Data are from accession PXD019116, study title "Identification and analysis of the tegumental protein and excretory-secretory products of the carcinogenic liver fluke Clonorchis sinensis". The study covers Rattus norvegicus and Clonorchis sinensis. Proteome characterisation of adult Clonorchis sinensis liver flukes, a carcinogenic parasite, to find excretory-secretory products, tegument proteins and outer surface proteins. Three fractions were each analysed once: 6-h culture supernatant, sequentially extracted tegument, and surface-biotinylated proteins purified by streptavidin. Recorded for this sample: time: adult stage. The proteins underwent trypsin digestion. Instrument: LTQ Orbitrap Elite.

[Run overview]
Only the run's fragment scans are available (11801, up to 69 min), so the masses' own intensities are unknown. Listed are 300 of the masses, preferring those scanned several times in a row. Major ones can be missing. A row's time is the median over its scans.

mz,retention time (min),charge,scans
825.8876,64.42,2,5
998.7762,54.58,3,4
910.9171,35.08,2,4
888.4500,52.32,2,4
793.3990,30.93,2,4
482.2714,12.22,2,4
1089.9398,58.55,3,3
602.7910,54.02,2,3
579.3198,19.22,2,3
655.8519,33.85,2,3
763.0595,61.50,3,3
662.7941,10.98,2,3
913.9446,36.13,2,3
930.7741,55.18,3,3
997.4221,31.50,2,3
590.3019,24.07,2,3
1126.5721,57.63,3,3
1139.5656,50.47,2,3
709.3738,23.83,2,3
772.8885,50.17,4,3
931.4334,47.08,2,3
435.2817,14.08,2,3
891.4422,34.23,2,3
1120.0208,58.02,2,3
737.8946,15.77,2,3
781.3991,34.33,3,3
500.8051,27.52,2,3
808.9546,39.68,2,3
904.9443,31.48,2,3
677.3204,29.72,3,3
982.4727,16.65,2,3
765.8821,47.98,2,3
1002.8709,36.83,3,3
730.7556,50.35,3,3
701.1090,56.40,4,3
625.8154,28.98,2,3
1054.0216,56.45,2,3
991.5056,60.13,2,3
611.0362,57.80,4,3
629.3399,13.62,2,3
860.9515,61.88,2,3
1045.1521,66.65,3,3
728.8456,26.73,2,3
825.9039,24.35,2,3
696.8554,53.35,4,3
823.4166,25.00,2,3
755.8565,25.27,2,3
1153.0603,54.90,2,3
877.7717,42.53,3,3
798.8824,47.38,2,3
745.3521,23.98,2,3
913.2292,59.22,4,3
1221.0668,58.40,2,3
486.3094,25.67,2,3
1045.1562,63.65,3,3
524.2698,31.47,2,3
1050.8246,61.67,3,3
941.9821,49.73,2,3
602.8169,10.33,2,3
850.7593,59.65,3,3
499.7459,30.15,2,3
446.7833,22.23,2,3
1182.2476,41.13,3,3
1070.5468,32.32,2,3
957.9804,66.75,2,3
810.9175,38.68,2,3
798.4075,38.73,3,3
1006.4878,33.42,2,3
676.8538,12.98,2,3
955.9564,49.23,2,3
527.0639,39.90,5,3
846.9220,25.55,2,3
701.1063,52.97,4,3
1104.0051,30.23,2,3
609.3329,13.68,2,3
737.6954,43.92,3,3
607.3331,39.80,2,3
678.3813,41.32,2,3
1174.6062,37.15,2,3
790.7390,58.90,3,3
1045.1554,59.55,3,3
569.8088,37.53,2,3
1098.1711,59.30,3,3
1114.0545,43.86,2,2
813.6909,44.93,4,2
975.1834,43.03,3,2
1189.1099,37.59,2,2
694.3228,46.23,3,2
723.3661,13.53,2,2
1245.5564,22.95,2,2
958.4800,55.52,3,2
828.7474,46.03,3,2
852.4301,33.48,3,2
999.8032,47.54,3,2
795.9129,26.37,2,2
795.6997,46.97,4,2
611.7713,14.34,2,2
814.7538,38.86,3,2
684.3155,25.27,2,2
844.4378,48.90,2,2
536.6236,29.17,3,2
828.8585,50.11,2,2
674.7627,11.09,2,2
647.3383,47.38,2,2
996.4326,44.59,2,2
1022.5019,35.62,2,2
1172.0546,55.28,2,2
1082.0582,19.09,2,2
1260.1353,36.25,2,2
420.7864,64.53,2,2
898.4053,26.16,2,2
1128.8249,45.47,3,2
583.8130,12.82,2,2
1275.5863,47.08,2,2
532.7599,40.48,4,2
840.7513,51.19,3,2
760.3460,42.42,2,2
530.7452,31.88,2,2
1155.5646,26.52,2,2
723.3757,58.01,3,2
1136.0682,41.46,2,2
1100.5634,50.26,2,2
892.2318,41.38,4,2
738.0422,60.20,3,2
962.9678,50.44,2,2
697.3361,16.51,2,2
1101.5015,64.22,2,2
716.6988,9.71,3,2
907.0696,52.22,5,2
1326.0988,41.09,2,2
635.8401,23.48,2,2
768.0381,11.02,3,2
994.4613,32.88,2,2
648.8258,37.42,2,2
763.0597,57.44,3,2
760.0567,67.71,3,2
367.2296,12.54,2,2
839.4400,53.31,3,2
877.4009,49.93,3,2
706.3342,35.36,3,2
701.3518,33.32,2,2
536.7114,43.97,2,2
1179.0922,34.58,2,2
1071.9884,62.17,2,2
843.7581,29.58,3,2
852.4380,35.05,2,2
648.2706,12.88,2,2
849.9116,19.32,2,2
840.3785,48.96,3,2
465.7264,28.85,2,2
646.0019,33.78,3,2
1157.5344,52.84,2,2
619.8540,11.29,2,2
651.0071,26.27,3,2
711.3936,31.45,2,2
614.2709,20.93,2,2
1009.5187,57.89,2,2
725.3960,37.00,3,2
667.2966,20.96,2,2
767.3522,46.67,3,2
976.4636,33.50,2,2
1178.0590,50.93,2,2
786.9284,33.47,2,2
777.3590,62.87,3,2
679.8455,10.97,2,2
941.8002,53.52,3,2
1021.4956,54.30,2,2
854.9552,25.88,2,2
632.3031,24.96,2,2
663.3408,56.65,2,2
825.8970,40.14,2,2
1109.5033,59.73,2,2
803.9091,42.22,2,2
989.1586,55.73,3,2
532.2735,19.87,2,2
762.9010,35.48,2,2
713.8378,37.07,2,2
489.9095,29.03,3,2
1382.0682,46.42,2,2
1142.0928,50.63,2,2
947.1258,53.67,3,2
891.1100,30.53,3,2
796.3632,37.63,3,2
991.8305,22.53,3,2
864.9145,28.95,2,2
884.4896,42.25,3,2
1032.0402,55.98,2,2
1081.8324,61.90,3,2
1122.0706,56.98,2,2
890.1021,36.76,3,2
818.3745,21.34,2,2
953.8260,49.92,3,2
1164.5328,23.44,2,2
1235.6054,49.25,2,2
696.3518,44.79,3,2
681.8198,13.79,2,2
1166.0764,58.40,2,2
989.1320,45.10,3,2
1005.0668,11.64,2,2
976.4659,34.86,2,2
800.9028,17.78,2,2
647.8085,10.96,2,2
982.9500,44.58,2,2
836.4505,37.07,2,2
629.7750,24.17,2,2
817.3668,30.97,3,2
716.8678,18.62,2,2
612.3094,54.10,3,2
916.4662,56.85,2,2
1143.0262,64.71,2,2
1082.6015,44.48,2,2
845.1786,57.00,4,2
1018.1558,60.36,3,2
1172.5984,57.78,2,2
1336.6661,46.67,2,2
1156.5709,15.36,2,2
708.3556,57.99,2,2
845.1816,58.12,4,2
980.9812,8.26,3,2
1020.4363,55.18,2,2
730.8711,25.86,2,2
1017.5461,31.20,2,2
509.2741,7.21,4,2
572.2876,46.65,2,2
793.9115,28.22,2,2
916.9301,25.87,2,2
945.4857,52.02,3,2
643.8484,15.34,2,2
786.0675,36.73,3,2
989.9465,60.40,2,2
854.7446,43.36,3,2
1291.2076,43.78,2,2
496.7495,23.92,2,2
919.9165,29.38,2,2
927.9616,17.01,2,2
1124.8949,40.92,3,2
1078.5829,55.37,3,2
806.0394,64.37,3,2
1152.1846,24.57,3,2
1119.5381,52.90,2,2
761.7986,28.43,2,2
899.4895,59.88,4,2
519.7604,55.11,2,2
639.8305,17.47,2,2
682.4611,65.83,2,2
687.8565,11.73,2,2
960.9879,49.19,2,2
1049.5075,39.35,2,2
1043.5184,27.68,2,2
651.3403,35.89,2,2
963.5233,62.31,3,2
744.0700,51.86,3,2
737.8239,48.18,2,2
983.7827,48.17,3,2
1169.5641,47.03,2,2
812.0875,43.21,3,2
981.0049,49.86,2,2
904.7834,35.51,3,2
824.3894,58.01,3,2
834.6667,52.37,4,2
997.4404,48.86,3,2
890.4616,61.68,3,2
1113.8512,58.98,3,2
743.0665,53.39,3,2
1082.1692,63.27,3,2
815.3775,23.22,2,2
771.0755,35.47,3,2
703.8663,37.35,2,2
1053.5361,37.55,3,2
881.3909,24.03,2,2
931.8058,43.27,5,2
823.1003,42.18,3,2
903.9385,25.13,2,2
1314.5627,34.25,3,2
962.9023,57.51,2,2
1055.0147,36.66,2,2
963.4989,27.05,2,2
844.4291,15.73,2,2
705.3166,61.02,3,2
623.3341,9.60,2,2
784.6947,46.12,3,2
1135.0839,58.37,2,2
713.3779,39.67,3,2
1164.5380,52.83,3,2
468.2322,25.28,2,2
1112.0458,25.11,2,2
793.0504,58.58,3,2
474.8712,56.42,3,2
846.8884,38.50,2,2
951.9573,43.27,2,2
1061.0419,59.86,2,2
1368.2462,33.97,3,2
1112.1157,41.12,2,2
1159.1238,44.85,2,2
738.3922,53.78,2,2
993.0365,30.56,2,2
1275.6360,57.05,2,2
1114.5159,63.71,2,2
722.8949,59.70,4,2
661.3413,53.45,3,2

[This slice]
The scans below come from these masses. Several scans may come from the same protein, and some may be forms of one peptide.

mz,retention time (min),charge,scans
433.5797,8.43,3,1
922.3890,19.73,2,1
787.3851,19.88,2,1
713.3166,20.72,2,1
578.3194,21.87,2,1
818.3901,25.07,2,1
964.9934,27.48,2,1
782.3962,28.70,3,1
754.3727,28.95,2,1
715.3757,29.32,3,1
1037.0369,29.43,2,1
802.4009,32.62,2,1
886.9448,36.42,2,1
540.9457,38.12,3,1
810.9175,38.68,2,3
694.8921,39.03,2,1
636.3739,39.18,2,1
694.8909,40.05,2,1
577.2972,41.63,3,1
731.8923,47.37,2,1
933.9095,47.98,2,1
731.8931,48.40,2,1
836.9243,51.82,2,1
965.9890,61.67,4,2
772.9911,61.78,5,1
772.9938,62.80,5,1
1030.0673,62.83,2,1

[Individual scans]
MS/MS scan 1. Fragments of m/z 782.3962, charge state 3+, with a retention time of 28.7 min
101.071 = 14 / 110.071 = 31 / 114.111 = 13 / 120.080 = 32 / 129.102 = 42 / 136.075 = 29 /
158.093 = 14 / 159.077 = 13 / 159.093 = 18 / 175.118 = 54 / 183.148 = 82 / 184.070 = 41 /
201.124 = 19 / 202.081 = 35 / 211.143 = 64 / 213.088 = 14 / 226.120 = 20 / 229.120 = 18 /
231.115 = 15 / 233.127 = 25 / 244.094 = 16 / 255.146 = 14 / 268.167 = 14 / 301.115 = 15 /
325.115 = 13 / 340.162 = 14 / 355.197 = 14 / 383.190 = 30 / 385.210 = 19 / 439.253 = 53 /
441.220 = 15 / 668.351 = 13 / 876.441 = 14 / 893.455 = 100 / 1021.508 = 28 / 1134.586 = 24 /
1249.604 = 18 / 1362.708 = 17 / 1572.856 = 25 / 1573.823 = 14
Candidate: GGSASNGEIPILDIQPQNIHER, probability 90%
Identified fragments:
immonium Q 101.071
immonium H 110.071
y_1-NH3 158.093
int. SA 159.077
y_1 175.118
int. IP-CO 183.148
b_3-H2O 184.070
b_3 202.081
int. IP 211.143
int. NGE 301.115
int. PQN 340.162
int. PILD 439.253
y_3 441.220
y_5 668.351
y_7-NH3 876.441
y_7 893.455
y_8 1021.508
y_9 1134.586
y_10 1249.604
y_11 1362.708
y_13 1572.856

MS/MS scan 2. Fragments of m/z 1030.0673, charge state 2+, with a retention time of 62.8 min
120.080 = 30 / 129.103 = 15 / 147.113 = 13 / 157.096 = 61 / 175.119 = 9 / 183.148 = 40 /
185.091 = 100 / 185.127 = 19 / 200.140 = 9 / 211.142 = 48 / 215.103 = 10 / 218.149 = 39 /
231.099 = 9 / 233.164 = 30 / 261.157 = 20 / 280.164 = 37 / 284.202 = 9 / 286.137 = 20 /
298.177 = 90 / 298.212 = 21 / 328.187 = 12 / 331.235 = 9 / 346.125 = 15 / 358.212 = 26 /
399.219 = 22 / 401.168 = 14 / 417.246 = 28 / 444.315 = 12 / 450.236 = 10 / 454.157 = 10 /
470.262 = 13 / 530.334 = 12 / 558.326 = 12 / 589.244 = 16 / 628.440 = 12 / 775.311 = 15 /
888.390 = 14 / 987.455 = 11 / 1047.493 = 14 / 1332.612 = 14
Candidate: SPIFLGSTEDVADVLALIAK, probability 98%
Identified fragments:
immonium F 120.080
y_1-H2O 129.103
y_1 147.113
a_2 157.096
int. PI-CO 183.148
b_2 185.091
int. LA 185.127
y_2-H2O 200.140
int. PI 211.142
int. DV 215.103
y_2 218.149
int. IF-CO 233.164
int. IF 261.157
b_3-H2O 280.164
int. DVA 286.137
b_3 298.177
int. LAL 298.212
int. DVL 328.187
y_3 331.235
int. TED 346.125
int. PIF 358.212
int. ADVL 399.219
int. DVAD 401.168
y_4 444.315
a_5 530.334
b_5 558.326
y_6 628.440
b_10 1047.493
b_13 1332.612

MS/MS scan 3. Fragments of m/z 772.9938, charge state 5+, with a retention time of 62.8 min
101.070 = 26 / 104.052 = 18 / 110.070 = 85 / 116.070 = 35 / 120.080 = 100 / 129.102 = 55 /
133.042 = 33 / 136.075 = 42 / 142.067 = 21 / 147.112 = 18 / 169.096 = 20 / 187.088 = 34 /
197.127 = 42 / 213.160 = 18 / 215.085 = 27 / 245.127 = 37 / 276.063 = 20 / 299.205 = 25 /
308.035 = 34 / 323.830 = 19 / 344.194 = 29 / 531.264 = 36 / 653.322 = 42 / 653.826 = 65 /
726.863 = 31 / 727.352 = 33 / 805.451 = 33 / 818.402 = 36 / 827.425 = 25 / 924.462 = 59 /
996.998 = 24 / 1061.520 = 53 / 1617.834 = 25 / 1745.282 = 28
Candidate: RHPTFVADHPFFISLVC(cam)DTMVPVFVGHVAKPENP, probability 60%; another sequence or form, probability 40%
Identified fragments:
immonium M 104.052
immonium H 110.070
y_1 116.070
immonium F 120.080
immonium C(cam) 133.042
int. VP 197.127
int. LV 213.160
int. PF 245.127
int. C(cam)D 276.063
int. VAK 299.205
int. PVF 344.194
b_9++ 531.264
b_11++ 653.322
b_11++ iso1 653.826
b_12++ 726.863
b_14-NH3++ 818.402
b_8 924.462
b_9 1061.520

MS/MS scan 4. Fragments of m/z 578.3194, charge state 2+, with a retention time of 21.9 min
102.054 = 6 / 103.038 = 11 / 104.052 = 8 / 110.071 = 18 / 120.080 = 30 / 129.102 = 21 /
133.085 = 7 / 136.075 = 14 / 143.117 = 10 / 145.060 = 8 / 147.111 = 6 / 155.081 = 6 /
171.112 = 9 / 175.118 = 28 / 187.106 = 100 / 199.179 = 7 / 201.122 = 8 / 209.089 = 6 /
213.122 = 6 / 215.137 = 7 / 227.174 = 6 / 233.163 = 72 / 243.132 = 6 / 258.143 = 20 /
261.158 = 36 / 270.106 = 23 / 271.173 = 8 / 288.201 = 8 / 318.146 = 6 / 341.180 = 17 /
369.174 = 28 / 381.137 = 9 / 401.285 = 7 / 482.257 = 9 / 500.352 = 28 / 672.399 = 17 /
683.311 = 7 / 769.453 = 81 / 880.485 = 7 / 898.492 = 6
Candidate: SGLEPGDVILR, probability 99%
Identified fragments:
immonium E 102.054
b_2 145.060
y_1 175.118
b_3 258.143
int. PGD 270.106
y_2-NH3 271.173
y_2 288.201
b_4-H2O 369.174
y_3 401.285
int. PGDVI 482.257
y_4 500.352
y_6 672.399
y_7 769.453
y_8-H2O 880.485
y_8 898.492

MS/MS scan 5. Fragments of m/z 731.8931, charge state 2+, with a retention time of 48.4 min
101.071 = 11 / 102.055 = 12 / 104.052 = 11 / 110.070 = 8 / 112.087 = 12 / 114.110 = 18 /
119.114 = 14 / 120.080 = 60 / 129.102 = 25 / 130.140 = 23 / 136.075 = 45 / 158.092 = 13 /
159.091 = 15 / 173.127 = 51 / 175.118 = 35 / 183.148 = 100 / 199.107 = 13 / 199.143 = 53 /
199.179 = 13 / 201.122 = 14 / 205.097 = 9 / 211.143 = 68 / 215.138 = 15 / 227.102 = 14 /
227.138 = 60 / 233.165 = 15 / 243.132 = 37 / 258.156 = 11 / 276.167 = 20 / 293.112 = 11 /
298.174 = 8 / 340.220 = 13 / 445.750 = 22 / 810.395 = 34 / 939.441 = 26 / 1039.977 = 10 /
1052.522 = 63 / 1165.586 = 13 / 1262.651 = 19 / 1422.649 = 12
Candidate: SLPIIEYLEETR, probability 99%
Identified fragments:
immonium E 102.055
immonium R-NH3 112.087
immonium Y 136.075
y_1-NH3 158.092
a_2 173.127
y_1 175.118
b_2 201.122
y_2-H2O 258.156
y_2 276.167
b_3 298.174
y_6 810.395
y_7 939.441
y_8 1052.522
y_10 1262.651

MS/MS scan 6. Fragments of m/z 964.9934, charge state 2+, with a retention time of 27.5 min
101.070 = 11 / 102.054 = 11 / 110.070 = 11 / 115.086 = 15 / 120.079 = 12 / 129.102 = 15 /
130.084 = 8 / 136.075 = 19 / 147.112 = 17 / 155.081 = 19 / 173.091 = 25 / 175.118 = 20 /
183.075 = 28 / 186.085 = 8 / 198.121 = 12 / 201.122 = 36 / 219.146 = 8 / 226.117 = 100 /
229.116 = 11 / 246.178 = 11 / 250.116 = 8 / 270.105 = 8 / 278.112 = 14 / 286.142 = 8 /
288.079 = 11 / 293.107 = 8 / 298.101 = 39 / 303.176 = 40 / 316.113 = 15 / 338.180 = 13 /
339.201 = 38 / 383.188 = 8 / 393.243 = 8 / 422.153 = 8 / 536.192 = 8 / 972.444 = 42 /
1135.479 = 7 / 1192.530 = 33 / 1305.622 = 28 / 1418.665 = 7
Candidate: ATLPQIIGYPGNQSADAGR, probability 90%
Identified fragments:
immonium Q 101.070
immonium Y 136.075
b_2-H2O 155.081
b_2 173.091
y_1 175.118
y_3 303.176
int. LPQ 339.201
y_10 972.444
y_12 1192.530
y_13 1305.622

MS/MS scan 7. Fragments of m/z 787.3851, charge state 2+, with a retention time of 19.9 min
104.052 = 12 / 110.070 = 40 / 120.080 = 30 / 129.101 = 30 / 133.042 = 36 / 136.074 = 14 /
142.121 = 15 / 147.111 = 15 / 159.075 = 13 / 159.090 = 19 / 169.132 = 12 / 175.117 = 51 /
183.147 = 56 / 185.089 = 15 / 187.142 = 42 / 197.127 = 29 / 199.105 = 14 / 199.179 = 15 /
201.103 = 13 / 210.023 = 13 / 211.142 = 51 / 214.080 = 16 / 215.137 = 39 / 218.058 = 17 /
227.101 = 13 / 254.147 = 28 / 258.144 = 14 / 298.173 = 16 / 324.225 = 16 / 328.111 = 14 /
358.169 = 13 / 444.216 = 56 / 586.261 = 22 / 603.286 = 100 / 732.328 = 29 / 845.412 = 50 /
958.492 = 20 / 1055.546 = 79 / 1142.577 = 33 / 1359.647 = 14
Candidate: LTGC(cam)SPIIEPMAER, probability 99%
Identified fragments:
immonium M 104.052
immonium C(cam) 133.042
int. TG 159.075
y_1 175.117
int. PI-CO 183.147
int. SP 185.089
a_2 187.142
b_2-H2O 197.127
int. EP-CO 199.105
int. PI 211.142
b_2 215.137
int. GC(cam) 218.058
int. EP 227.101
b_3-H2O 254.147
int. SPI 298.173
int. PII 324.225
y_3-NH3 358.169
y_5-NH3 586.261
y_5 603.286
y_6 732.328
y_7 845.412
y_8 958.492
y_9 1055.546
y_10 1142.577

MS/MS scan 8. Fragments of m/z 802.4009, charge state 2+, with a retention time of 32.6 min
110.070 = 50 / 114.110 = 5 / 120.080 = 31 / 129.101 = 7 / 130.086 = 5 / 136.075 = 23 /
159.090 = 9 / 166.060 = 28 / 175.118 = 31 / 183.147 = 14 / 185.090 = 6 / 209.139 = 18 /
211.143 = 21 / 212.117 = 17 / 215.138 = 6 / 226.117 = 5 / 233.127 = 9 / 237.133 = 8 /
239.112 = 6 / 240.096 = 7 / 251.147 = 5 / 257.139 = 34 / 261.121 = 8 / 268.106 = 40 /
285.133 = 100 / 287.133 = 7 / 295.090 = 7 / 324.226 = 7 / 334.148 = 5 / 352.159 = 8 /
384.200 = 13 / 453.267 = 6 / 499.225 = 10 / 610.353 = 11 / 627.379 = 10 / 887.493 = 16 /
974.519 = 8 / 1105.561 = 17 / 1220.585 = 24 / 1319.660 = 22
Candidate: FHVDMSPYPLIER, probability 99%
Identified fragments:
immonium H 110.070
immonium F 120.080
immonium Y 136.075
y_1 175.118
int. PL-CO 183.147
int. SP 185.090
int. HV-CO 209.139
int. PL 211.143
int. PY-CO 233.127
int. HV 237.133
a_2 257.139
int. PY 261.121
b_2 285.133
y_2-NH3 287.133
int. PLI 324.226
int. HVD 352.159
b_3 384.200
int. PLIE 453.267
b_4 499.225
y_5-NH3 610.353
y_5 627.379
y_7 887.493
y_8 974.519
y_9 1105.561
y_10 1220.585
y_11 1319.660

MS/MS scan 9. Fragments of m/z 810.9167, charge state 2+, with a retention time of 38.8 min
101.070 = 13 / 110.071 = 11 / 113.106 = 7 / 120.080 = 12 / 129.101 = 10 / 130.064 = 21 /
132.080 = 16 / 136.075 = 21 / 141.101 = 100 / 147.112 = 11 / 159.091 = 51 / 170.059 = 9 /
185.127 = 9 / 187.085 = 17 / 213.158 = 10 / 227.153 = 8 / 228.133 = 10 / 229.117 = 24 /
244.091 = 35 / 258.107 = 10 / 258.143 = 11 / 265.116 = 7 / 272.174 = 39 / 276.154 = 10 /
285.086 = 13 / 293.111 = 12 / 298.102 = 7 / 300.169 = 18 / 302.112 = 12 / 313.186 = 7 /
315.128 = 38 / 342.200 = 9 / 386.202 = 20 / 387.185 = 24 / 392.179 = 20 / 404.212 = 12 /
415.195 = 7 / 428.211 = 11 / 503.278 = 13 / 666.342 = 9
Candidate: LWDQAIVEYVQEK, probability 98%
Identified fragments:
immonium Q 101.070
y_1-H2O 129.101
immonium Y 136.075
y_1 147.112
immonium W 159.091
y_2-H2O 258.143
a_2 272.174
y_2 276.154
b_2 300.169
int. QAI 313.186
int. DQA 315.128
int. IVE 342.200
y_3-H2O 386.202
y_3-NH3 387.185
int. VEY 392.179
y_3 404.212
b_3 415.195
int. DQAI 428.211
y_4 503.278
y_5 666.342

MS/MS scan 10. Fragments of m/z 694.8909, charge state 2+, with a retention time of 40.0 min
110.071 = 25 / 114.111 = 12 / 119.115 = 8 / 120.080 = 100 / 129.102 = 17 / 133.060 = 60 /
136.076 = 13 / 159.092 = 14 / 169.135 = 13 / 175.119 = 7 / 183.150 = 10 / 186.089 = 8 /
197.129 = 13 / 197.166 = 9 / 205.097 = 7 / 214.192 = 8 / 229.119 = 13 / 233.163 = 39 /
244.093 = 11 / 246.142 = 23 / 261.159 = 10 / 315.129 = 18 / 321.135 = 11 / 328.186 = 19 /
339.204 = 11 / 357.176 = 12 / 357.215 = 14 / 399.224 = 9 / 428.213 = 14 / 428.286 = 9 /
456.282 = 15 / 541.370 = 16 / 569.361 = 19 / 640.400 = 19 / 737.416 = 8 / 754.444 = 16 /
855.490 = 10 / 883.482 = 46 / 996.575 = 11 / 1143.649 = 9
Candidate: KLDVLANELFIN, probability 99%
Identified fragments:
immonium F 120.080
y_1 133.060
a_2 214.192
y_2-NH3 229.119
int. LF-CO 233.163
int. NE 244.093
y_2 246.142
int. LF 261.159
int. ANE 315.129
int. LDV 328.186
b_3-H2O 339.204
int. NEL 357.176
b_3 357.215
int. DVLA 399.224
int. LANE 428.213
a_4 428.286
b_4 456.282
a_5 541.370
b_5 569.361
b_6 640.400
b_7-NH3 737.416
b_7 754.444
a_8 855.490
b_8 883.482
b_9 996.575
b_10 1143.649

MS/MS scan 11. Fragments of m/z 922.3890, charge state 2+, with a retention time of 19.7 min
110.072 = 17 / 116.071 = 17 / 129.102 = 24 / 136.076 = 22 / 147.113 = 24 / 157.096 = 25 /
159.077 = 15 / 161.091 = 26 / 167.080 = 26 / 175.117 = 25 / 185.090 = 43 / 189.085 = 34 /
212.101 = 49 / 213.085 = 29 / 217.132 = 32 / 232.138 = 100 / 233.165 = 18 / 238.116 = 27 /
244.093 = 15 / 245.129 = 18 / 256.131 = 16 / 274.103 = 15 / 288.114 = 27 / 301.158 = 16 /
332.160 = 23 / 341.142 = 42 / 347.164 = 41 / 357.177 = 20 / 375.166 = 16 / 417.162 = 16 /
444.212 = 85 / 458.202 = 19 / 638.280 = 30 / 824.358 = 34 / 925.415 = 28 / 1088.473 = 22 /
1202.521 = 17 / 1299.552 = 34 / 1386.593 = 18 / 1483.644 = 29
Candidate: STGDPSPNYTWYQN(deam)GR, probability 90%
Identified fragments:
immonium Y 136.076
int. PS-CO 157.096
a_2 161.091
int. PS-H2O 167.080
y_1 175.117
int. PS 185.090
b_2 189.085
int. PN 212.101
int. DP 213.085
y_2 232.138
int. QN(deam) 244.093
y_3 347.164
y_4-NH3 458.202
y_5 638.280
y_6 824.358
y_7 925.415
y_8 1088.473
y_9 1202.521
y_10 1299.552
y_11 1386.593
y_12 1483.644

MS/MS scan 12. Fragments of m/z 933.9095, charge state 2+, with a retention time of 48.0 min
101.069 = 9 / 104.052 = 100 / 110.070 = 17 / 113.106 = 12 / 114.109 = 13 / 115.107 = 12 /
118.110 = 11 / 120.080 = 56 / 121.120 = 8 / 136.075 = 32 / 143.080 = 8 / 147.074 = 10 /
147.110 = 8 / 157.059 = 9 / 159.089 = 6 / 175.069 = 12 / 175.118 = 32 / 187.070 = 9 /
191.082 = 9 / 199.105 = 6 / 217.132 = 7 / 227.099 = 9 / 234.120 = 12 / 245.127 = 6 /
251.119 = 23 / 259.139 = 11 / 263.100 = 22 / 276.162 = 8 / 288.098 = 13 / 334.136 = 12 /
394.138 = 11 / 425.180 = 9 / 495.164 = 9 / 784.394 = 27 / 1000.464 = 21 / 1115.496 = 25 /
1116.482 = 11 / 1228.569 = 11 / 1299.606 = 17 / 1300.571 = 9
Candidate: SSMFDALDTDYMTLTR, probability 99%
Identified fragments:
immonium M 104.052
immonium F 120.080
immonium Y 136.075
a_2 147.074
b_2-H2O 157.059
b_2 175.069
y_1 175.118
int. DA 187.070
y_2-NH3 259.139
int. FD 263.100
y_2 276.162
b_3-H2O 288.098
int. FDA 334.136
int. MFD 394.138
int. DTDY 495.164
y_6 784.394
y_8 1000.464
y_9 1115.496
y_10 1228.569
y_11 1299.606

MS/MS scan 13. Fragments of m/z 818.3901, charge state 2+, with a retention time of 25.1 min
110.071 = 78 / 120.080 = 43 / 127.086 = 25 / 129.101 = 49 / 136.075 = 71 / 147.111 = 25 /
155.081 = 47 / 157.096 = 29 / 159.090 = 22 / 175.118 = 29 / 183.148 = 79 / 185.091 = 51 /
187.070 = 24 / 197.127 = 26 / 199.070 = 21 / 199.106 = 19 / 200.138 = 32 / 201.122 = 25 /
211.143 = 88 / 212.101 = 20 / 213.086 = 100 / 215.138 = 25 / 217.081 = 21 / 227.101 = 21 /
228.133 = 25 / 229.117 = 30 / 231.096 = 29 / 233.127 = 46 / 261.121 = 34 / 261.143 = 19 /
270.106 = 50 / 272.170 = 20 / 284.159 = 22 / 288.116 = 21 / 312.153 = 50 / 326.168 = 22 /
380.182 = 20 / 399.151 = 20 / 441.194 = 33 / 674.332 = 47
Candidate: ADTELLTSMPDVESK, probability 45%; another sequence or form, probability 55%
Identified fragments:
y_1-H2O 129.101
y_1 147.111
b_2 187.070
b_3-H2O 270.106
b_3 288.116
b_4-H2O 399.151
y_6 674.332

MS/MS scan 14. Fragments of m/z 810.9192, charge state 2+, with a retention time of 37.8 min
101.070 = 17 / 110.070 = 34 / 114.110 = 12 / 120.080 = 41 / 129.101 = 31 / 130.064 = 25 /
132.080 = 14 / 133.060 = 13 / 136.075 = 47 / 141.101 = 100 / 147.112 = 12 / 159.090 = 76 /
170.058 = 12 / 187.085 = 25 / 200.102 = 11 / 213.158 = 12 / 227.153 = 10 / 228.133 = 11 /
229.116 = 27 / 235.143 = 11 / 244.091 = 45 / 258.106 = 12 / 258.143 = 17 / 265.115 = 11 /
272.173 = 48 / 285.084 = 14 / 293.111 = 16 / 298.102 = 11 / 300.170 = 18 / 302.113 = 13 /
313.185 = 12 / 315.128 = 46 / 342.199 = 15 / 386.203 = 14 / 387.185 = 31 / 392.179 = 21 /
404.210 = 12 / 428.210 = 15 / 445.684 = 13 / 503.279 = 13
Candidate: LWDQAIVEYVQEK, probability 40%; another sequence or form, probability 60%
Identified fragments:
immonium Q 101.070
y_1-H2O 129.101
immonium Y 136.075
y_1 147.112
immonium W 159.090
y_2-H2O 258.143
a_2 272.173
b_2 300.170
int. QAI 313.185
int. DQA 315.128
y_3-H2O 386.203
y_3-NH3 387.185
int. VEY 392.179
y_3 404.210
y_4 503.279

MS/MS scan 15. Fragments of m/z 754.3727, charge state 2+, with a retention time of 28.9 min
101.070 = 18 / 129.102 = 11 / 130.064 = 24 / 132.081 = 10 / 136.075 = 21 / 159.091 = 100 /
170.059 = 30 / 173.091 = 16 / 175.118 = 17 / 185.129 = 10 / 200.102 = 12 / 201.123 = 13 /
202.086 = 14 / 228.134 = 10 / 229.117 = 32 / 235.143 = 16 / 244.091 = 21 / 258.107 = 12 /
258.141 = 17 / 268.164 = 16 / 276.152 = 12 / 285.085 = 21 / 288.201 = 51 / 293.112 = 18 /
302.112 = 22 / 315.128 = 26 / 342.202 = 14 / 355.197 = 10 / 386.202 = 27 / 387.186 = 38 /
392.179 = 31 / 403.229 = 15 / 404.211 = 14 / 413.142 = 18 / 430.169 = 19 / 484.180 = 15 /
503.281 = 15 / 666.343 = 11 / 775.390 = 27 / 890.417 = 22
Relative to scan 9, the neutral mass is about 113.09 Da lighter. Recurring here: that scan's y_2, y_3, y_4 and y_5. Moved by the same mass: scan 9's b_3 to 302.112 (b_2 here).
Candidate: WDQAIVEYVQEK, probability 99%
Identified fragments:
immonium Q 101.070
y_1-H2O 129.102
immonium Y 136.075
immonium W 159.091
y_2-H2O 258.141
y_2 276.152
b_2 302.112
int. DQA 315.128
int. IVE 342.202
y_3-H2O 386.202
y_3-NH3 387.186
int. VEY 392.179
y_3 404.211
b_3-NH3 413.142
b_3 430.169
b_4-NH3 484.180
y_4 503.281
y_5 666.343

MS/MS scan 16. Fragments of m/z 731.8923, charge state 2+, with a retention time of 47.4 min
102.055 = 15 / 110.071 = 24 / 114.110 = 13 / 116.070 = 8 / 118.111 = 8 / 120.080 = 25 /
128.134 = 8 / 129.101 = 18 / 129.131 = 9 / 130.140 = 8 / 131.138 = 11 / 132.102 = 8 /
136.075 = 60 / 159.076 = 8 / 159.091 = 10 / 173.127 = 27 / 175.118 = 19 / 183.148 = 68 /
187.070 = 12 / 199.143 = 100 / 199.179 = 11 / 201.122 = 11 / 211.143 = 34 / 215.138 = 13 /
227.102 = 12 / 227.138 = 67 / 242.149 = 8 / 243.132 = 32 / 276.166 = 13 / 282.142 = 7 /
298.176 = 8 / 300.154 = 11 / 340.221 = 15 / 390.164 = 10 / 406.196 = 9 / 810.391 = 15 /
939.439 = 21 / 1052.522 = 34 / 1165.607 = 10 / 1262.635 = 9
The same precursor as scan 5. The peaks in common include scan 5's b_2, b_3, y_1, y_2, y_6, y_7 and y_8.
Candidate: SLPIIEYLEETR, probability 99%
Identified fragments:
immonium E 102.055
immonium Y 136.075
a_2 173.127
y_1 175.118
b_2 201.122
y_2 276.166
b_3 298.176
int. IEY 406.196
y_6 810.391
y_7 939.439
y_8 1052.522
y_9 1165.607

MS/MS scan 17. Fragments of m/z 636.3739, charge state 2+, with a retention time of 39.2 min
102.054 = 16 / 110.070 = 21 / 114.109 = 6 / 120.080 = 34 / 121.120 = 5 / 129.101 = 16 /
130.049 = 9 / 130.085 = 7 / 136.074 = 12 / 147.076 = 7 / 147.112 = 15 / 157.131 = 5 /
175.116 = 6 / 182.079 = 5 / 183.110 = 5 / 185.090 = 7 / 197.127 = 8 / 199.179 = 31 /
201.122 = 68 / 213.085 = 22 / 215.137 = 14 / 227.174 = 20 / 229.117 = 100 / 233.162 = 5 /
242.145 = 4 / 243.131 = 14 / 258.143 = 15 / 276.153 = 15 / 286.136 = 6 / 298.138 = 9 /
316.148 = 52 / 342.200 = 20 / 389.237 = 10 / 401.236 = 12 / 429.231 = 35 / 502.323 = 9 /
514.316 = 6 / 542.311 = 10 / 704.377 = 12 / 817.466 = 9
Candidate: VELIISDLIEK, probability 99%
Identified fragments:
immonium E 102.054
y_1-H2O 129.101
y_1-NH3 130.085
y_1 147.112
int. LI-CO 199.179
a_2 201.122
int. EL-CO 215.137
int. LI 227.174
b_2 229.117
int. EL 243.131
y_2-H2O 258.143
y_2 276.153
int. ISD-H2O 298.138
int. ISD 316.148
b_3 342.200
y_3 389.237
int. IISD 429.231
y_4 502.323
y_6 704.377
y_7 817.466

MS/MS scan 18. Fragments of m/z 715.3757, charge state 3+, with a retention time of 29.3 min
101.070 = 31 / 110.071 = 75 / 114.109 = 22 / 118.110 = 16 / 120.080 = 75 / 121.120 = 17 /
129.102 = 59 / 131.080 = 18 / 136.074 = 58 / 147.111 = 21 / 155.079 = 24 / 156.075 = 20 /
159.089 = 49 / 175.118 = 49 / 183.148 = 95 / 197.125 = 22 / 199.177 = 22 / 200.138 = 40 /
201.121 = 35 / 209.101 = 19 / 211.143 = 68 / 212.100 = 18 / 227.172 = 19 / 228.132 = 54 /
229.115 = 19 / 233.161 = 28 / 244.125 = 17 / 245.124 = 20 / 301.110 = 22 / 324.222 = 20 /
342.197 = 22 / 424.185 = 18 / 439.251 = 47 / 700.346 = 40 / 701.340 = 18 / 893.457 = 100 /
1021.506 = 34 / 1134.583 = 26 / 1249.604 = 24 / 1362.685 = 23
Compared with scan 1, this peptide measures about 201.06 Da lighter. The peaks in common include scan 1's y_1, y_7, y_8, y_9, y_10 and y_11.
Candidate: ASNGEIPILDIQPQNIHER, probability 90%
Identified fragments:
immonium Q 101.070
immonium H 110.071
a_2 131.080
y_1 175.118
a_3 245.124
int. NGE 301.110
int. IPI 324.222
int. ILD 342.197
y_3-NH3 424.185
int. PILD 439.251
y_7 893.457
y_8 1021.506
y_9 1134.583
y_10 1249.604
y_11 1362.685

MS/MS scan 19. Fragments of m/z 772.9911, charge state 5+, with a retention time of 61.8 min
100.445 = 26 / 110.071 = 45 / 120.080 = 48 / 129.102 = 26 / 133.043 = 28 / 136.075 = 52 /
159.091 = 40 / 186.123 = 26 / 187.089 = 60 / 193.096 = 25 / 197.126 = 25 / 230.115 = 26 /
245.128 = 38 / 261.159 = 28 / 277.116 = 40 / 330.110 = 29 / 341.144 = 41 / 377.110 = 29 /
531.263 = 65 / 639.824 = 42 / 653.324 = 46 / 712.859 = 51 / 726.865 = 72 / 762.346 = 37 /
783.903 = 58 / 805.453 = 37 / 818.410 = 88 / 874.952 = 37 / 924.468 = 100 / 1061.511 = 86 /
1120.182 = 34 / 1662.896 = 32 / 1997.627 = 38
Candidate: RHPTFVADHPFFISLVC(cam)DTMVPVFVGHVAKPENP, probability 60%; another sequence or form, probability 40%
Identified fragments:
immonium H 110.071
immonium F 120.080
immonium C(cam) 133.043
int. VP 197.126
y_2 230.115
int. PF 245.128
int. FI 261.159
y_3-H2O 341.144
int. C(cam)DT 377.110
b_9++ 531.263
b_11++ 653.324
b_12++ 726.865
b_14-NH3++ 818.410
b_15-NH3++ 874.952
b_8 924.468
b_9 1061.511

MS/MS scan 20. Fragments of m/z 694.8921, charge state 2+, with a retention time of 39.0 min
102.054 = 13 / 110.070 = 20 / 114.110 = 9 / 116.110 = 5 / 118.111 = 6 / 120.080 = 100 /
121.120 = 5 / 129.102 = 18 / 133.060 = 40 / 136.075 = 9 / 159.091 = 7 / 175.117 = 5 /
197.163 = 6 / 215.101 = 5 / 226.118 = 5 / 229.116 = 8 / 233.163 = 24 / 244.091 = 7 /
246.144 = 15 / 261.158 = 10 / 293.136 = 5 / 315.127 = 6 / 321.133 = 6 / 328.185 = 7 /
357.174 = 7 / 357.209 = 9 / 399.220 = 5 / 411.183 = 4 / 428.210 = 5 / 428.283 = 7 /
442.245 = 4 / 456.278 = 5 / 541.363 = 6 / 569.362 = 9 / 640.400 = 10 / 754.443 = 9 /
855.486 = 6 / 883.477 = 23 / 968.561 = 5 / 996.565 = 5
Same precursor as scan 10. Shared peaks include that scan's b_4, b_5, b_6, b_7, b_8, b_9, y_1 and y_2.
Candidate: KLDVLANELFIN, probability 99%
Identified fragments:
immonium E 102.054
immonium F 120.080
y_1 133.060
int. DV 215.101
y_2-NH3 229.116
int. LF-CO 233.163
int. NE 244.091
y_2 246.144
int. LF 261.158
int. ANE 315.127
int. LDV 328.185
int. NEL 357.174
b_3 357.209
int. DVLA 399.220
int. LANE 428.210
a_4 428.283
b_8++ 442.245
b_4 456.278
b_5 569.362
b_6 640.400
b_7 754.443
a_8 855.486
b_8 883.477
b_9 996.565

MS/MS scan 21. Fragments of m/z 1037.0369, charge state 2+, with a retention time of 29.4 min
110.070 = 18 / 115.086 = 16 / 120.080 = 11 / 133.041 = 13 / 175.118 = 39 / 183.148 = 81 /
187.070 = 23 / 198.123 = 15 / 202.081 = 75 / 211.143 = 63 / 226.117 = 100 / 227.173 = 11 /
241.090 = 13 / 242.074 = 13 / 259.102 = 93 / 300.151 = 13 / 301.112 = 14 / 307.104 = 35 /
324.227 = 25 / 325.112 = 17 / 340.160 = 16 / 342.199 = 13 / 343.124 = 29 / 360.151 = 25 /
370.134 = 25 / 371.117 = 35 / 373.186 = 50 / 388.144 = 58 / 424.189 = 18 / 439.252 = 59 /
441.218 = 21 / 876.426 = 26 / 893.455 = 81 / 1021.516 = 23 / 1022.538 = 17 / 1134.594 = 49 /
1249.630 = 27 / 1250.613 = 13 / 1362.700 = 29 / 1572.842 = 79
Against scan 18, the neutral mass is about 71.05 Da lighter. Shared peaks include scan 18's y_1, y_7, y_8, y_9, y_10 and y_11.
Candidate: SNGEIPILDIQPQNIHER, probability 99%
Identified fragments:
immonium H 110.070
y_1 175.118
int. IP-CO 183.148
int. GE 187.070
int. QP-CO 198.123
b_2 202.081
int. IP 211.143
int. QP 226.117
int. IL 227.173
b_3-H2O 241.090
b_3-NH3 242.074
b_3 259.102
int. GEI 300.151
int. NGE 301.112
int. IPI 324.227
int. PQN 340.160
int. ILD 342.199
a_4 360.151
b_4-H2O 370.134
b_4-NH3 371.117
b_4 388.144
y_3-NH3 424.189
int. PILD 439.252
y_3 441.218
y_7-NH3 876.426
y_7 893.455
y_8 1021.516
y_9 1134.594
y_10 1249.630
y_11 1362.700
y_13 1572.842

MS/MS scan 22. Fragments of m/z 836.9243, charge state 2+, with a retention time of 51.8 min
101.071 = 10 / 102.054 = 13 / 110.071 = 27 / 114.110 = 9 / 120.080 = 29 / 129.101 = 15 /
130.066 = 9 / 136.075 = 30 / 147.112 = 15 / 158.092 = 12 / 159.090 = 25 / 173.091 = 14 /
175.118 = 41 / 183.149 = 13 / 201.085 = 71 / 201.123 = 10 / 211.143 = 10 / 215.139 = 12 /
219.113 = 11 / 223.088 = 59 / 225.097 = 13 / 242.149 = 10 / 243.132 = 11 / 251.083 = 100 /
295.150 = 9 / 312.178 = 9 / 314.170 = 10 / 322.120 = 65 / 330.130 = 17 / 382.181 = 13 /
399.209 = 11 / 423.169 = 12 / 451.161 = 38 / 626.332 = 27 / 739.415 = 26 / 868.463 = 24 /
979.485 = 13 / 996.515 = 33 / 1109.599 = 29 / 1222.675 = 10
Candidate: CFAEIIQELGGISHR, probability 99%
Identified fragments:
immonium Q 101.071
immonium E 102.054
immonium H 110.071
immonium F 120.080
y_1-NH3 158.092
int. AE-CO 173.091
y_1 175.118
int. AE 201.085
int. IS 201.123
int. EI-CO 215.139
int. FA 219.113
a_2 223.088
int. SH 225.097
int. IQ 242.149
int. EI 243.132
b_2 251.083
y_2-NH3 295.150
y_2 312.178
int. AEI 314.170
b_3 322.120
y_3-NH3 382.181
y_3 399.209
a_4 423.169
b_4 451.161
y_6 626.332
y_7 739.415
y_8 868.463
y_9-NH3 979.485
y_9 996.515
y_10 1109.599
y_11 1222.675

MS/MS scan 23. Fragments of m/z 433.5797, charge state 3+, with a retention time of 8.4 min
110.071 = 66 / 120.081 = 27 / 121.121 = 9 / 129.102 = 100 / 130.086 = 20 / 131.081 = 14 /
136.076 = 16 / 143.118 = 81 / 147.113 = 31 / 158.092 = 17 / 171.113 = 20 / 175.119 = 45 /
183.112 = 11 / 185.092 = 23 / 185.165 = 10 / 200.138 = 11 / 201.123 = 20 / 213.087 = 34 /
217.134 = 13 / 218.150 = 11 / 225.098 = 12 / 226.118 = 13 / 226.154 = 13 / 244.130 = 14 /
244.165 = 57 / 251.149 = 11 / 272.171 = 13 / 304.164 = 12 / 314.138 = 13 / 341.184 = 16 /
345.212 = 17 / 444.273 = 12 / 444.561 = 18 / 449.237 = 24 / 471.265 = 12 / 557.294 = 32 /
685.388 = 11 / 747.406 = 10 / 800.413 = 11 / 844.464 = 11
Candidate: SAAKPPAFEKPR, probability 90%
Identified fragments:
immonium F 120.081
a_2 131.081
y_1-NH3 158.092
y_1 175.119
y_2 272.171
b_4-NH3 341.184
y_8++ 471.265
y_6 747.406
y_7 844.464

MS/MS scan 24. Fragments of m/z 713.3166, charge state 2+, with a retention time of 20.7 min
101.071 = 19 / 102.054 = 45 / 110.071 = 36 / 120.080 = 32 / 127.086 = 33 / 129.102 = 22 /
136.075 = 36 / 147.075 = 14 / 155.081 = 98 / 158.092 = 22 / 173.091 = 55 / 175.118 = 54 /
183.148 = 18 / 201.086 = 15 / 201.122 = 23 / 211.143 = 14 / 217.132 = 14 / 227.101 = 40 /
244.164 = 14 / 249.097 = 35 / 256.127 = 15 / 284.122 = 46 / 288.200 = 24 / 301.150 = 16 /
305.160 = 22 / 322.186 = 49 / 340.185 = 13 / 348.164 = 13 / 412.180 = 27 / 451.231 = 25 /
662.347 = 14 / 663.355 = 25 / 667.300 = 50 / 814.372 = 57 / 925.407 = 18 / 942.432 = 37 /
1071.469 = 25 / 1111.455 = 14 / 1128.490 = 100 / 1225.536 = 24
Candidate: AEPGEQFSEEFR, probability 99%
Identified fragments:
immonium Q 101.071
immonium E 102.054
immonium F 120.080
int. PG-CO 127.086
int. PG 155.081
y_1-NH3 158.092
a_2 173.091
y_1 175.118
b_2 201.086
int. EP 227.101
int. EPG 284.122
y_2-NH3 305.160
y_2 322.186
int. PGEQ 412.180
y_3 451.231
y_5 667.300
y_6 814.372
y_7-NH3 925.407
y_7 942.432
y_8 1071.469
y_9-NH3 1111.455
y_9 1128.490
y_10 1225.536

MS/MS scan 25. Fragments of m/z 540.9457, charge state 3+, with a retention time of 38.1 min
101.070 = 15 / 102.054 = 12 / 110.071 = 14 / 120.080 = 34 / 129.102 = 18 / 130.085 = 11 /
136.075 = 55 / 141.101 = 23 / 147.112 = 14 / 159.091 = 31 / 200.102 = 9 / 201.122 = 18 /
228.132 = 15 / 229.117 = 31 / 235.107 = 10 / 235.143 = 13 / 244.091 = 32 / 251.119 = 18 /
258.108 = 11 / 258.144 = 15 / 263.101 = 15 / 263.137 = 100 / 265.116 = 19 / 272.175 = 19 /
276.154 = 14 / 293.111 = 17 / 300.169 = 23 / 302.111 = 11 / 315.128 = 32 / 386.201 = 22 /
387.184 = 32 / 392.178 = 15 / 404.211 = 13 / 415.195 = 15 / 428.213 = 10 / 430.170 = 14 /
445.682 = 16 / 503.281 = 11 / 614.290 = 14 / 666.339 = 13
Same neutral mass as scan 9, at another charge. The peaks in common include that scan's b_2, b_3, y_1, y_2, y_3, y_4 and y_5.
Candidate: LWDQAIVEYVQEK, probability 99%
Identified fragments:
immonium Q 101.070
immonium E 102.054
y_1-H2O 129.102
y_1-NH3 130.085
immonium Y 136.075
y_1 147.112
immonium W 159.091
y_2-H2O 258.144
a_2 272.175
y_2 276.154
b_2 300.169
int. DQA 315.128
y_3-H2O 386.201
y_3-NH3 387.184
int. VEY 392.178
y_3 404.211
b_3 415.195
int. DQAI 428.213
int. WDQ 430.170
y_4 503.281
b_5 614.290
y_5 666.339

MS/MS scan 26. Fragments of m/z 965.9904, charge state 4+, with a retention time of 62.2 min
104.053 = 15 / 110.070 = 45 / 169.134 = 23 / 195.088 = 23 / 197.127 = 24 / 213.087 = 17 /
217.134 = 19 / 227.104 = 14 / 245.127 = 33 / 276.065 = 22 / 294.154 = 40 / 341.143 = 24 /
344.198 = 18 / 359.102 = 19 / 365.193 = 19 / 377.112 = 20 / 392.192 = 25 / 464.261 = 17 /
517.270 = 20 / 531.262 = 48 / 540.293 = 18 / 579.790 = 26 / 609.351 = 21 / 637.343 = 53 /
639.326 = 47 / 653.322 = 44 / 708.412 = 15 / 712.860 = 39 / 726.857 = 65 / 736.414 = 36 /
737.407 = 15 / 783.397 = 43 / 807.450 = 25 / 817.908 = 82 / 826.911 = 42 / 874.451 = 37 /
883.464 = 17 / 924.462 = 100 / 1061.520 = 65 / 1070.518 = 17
Candidate: RHPTFVADHPFFISLVC(cam)DTMVPVFVGHVAKPENP, probability 90%
Identified fragments:
immonium M 104.053
immonium H 110.070
int. VP-CO 169.134
int. GH 195.088
int. VP 197.127
y_2-NH3 213.087
int. PF-CO 217.134
int. PF 245.127
int. C(cam)D 276.065
int. VGH 294.154
y_3-H2O 341.143
int. C(cam)DT-H2O 359.102
int. GHVA 365.193
int. C(cam)DT 377.112
int. PFF 392.192
b_9++ 531.262
b_10++ 579.790
int. PVFVGH 637.343
b_5 639.326
b_11++ 653.322
b_12++ 726.857
b_13++ 783.397
b_14-H2O++ 817.908
b_14++ 826.911
b_15++ 883.464
b_8 924.462
b_9 1061.520
b_18++ 1070.518

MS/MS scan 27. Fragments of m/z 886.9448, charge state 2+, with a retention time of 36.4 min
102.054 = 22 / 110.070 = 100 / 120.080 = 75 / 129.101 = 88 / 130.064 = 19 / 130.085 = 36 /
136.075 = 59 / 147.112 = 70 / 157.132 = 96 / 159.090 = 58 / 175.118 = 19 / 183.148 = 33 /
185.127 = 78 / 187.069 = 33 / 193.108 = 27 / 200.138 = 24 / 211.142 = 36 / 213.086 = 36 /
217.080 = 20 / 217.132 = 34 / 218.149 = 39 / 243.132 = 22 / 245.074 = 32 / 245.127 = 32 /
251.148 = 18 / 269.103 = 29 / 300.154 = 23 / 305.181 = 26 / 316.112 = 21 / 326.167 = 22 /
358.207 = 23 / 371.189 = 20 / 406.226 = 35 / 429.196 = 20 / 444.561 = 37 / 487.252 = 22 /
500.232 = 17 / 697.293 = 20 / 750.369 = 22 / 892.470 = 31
Candidate: ALADELHMPFLETSAK, probability 99%
Identified fragments:
immonium E 102.054
immonium H 110.070
immonium F 120.080
y_1-H2O 129.101
y_1-NH3 130.085
y_1 147.112
a_2 157.132
b_2 185.127
int. AD 187.069
y_2-H2O 200.138
int. DE-CO 217.080
int. PF-CO 217.132
y_2 218.149
int. EL 243.132
int. DE 245.074
int. PF 245.127
int. LH 251.148
int. HM 269.103
int. LAD 300.154
y_3 305.181
int. ADE 316.112
int. PFL 358.207
b_4 371.189
y_4 406.226
int. LADE 429.196
int. PFLE 487.252
b_5 500.232
b_7 750.369
y_8 892.470

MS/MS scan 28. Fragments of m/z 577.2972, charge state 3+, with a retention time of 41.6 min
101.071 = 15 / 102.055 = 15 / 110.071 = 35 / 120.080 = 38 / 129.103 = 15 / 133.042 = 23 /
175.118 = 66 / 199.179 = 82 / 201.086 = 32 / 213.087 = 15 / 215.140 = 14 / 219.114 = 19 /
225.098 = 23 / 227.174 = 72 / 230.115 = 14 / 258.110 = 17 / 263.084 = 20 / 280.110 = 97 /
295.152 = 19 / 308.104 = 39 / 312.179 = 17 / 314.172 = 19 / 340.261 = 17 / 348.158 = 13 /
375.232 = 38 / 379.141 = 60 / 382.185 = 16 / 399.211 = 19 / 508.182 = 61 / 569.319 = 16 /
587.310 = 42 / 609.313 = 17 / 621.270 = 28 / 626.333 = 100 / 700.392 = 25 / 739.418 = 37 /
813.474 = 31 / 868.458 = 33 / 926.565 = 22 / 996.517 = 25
Relative to scan 22, the neutral mass is about 57.04 Da heavier. The peaks in common include that scan's y_1, y_2, y_3, y_6, y_7, y_8 and y_9.
Candidate: C(cam)FAEIIQELGGISHR, probability 90%
Identified fragments:
immonium Q 101.071
immonium E 102.055
immonium H 110.071
immonium F 120.080
a_1 133.042
y_1 175.118
int. II-CO 199.179
int. AE 201.086
int. FA 219.114
int. SH 225.098
int. II 227.174
int. QE-CO 230.115
int. QE 258.110
a_2 280.110
y_2-NH3 295.152
b_2 308.104
y_2 312.179
int. AEI 314.172
b_3 379.141
y_3-NH3 382.185
y_3 399.211
b_4 508.182
y_5 569.319
y_6-NH3 609.313
b_5 621.270
y_6 626.333
y_7 739.418
y_8 868.458
y_9 996.517

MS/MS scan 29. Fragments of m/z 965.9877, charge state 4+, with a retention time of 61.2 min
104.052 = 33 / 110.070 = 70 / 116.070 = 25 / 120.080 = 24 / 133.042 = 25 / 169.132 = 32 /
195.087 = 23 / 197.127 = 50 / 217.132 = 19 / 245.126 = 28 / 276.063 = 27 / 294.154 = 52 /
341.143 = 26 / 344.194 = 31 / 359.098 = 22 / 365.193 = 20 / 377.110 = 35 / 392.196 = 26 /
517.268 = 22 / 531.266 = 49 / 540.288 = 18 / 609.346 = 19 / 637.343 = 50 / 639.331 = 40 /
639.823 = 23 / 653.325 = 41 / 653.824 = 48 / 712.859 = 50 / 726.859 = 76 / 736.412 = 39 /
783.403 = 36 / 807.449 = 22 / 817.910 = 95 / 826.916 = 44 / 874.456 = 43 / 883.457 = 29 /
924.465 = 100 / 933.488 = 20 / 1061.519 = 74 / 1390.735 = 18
Same precursor as scan 26. Shared peaks include scan 26's b_8, b_9, b_9++, b_11++, b_12++, b_13++, b_14++ and b_15++.
Candidate: RHPTFVADHPFFISLVC(cam)DTMVPVFVGHVAKPENP, probability 90%
Identified fragments:
immonium M 104.052
immonium H 110.070
y_1 116.070
immonium F 120.080
immonium C(cam) 133.042
int. VP-CO 169.132
int. GH 195.087
int. VP 197.127
int. PF-CO 217.132
int. PF 245.126
int. C(cam)D 276.063
int. VGH 294.154
y_3-H2O 341.143
int. PVF 344.194
int. C(cam)DT-H2O 359.098
int. GHVA 365.193
int. C(cam)DT 377.110
int. PFF 392.196
b_9++ 531.266
int. PVFVGH 637.343
b_5 639.331
b_11++ 653.325
b_11++ iso1 653.824
b_12++ 726.859
b_13++ 783.403
b_14-H2O++ 817.910
b_14++ 826.916
b_15++ 883.457
b_8 924.465
b_9 1061.519
y_13 1390.735

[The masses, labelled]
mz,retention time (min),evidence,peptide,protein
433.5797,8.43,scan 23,SAAKPPAFEKPR,Twitchin (G7Y9I5)
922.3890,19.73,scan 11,STGDPSPNYTWYQN(deam)GR,Twitchin (G7Y9I5)
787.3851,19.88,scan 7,LTGC(cam)SPIIEPMAER,Putative cys1 protein (G7YFI6)
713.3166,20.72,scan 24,AEPGEQFSEEFR,maleylacetoacetate isomerase (A0A8T1LXU6)
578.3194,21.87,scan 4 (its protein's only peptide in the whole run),SGLEPGDVILR,PDZ and LIM domain protein Zasp (G7YUP0) (rests on one peptide)
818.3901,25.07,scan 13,ADTELLTSMPDVESK (only a guess),"Serpin B3 (A0A8T1MY14), if the peptide is right"
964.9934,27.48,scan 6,ATLPQIIGYPGNQSADAGR,Twitchin (G7Y9I5)
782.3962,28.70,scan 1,GGSASNGEIPILDIQPQNIHER,"Fructose-1,6-bisphosphatase (A0A8T1LTZ9)"
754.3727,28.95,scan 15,WDQAIVEYVQEK,"Fructose-1,6-bisphosphatase (A0A8T1LTZ9)"
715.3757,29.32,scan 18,ASNGEIPILDIQPQNIHER,"Fructose-1,6-bisphosphatase (A0A8T1LTZ9)"
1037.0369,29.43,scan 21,SNGEIPILDIQPQNIHER,"Fructose-1,6-bisphosphatase (A0A8T1LTZ9)"
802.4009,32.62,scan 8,FHVDMSPYPLIER,maleylacetoacetate isomerase (A0A8T1LXU6)
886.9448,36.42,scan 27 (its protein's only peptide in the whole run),ALADELHMPFLETSAK,Ras- protein ORAB-1 (A0A8T1MJF1) (rests on one peptide)
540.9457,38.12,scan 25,LWDQAIVEYVQEK,"Fructose-1,6-bisphosphatase (A0A8T1LTZ9)"
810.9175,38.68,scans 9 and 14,LWDQAIVEYVQEK,"Fructose-1,6-bisphosphatase (A0A8T1LTZ9)"
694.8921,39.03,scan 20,KLDVLANELFIN,"Fructose-1,6-bisphosphatase (A0A8T1LTZ9)"
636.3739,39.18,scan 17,VELIISDLIEK,Twitchin (G7Y9I5)
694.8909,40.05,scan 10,KLDVLANELFIN,"Fructose-1,6-bisphosphatase (A0A8T1LTZ9)"
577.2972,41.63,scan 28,C(cam)FAEIIQELGGISHR,Putative cys1 protein (G7YFI6)
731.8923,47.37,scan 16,SLPIIEYLEETR,maleylacetoacetate isomerase (A0A8T1LXU6)
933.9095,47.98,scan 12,SSMFDALDTDYMTLTR,"Fructose-1,6-bisphosphatase (A0A8T1LTZ9)"
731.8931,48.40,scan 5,SLPIIEYLEETR,maleylacetoacetate isomerase (A0A8T1LXU6)
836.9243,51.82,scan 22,CFAEIIQELGGISHR,Putative cys1 protein (G7YFI6)
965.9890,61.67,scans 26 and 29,RHPTFVADHPFFISLVC(cam)DTMVPVFVGHVAKPENP,Serpin B3 (A0A8T1MY14)
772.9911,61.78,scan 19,RHPTFVADHPFFISLVC(cam)DTMVPVFVGHVAKPENP (uncertain),"Serpin B3 (A0A8T1MY14), if the peptide is right"
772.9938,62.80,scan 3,RHPTFVADHPFFISLVC(cam)DTMVPVFVGHVAKPENP (uncertain),"Serpin B3 (A0A8T1MY14), if the peptide is right"
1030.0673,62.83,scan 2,SPIFLGSTEDVADVLALIAK,"Fructose-1,6-bisphosphatase (A0A8T1LTZ9)"

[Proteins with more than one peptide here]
- Scans 1, 2, 9, 10, 12, 15, 18, 20, 21 and 25: 8 peptides of Fructose-1,6-bisphosphatase (CSKR_102723, A0A8T1LTZ9). These scans cover residues 8-23, 81-92, 229-241 and 302-343 of its 346 residues. Scan 14 may belong here too.
- Scans 5, 8, 16 and 24: 3 peptides of maleylacetoacetate isomerase (CSKR_111419, A0A8T1LXU6). These scans cover residues 38-49, 70-81 and 177-189 of its 221 residues.
- Scans 6, 11, 17 and 23: 4 peptides of Twitchin (CLF_103300, G7Y9I5). These scans cover residues 220-231, 247-262, 378-388 and 419-437 of its 2390 residues.
- Scans 7, 22 and 28: 2 peptides of Putative cys1 protein (CLF_106687, G7YFI6). These scans cover residues 1510-1524 and 1528-1541 of its 1611 residues.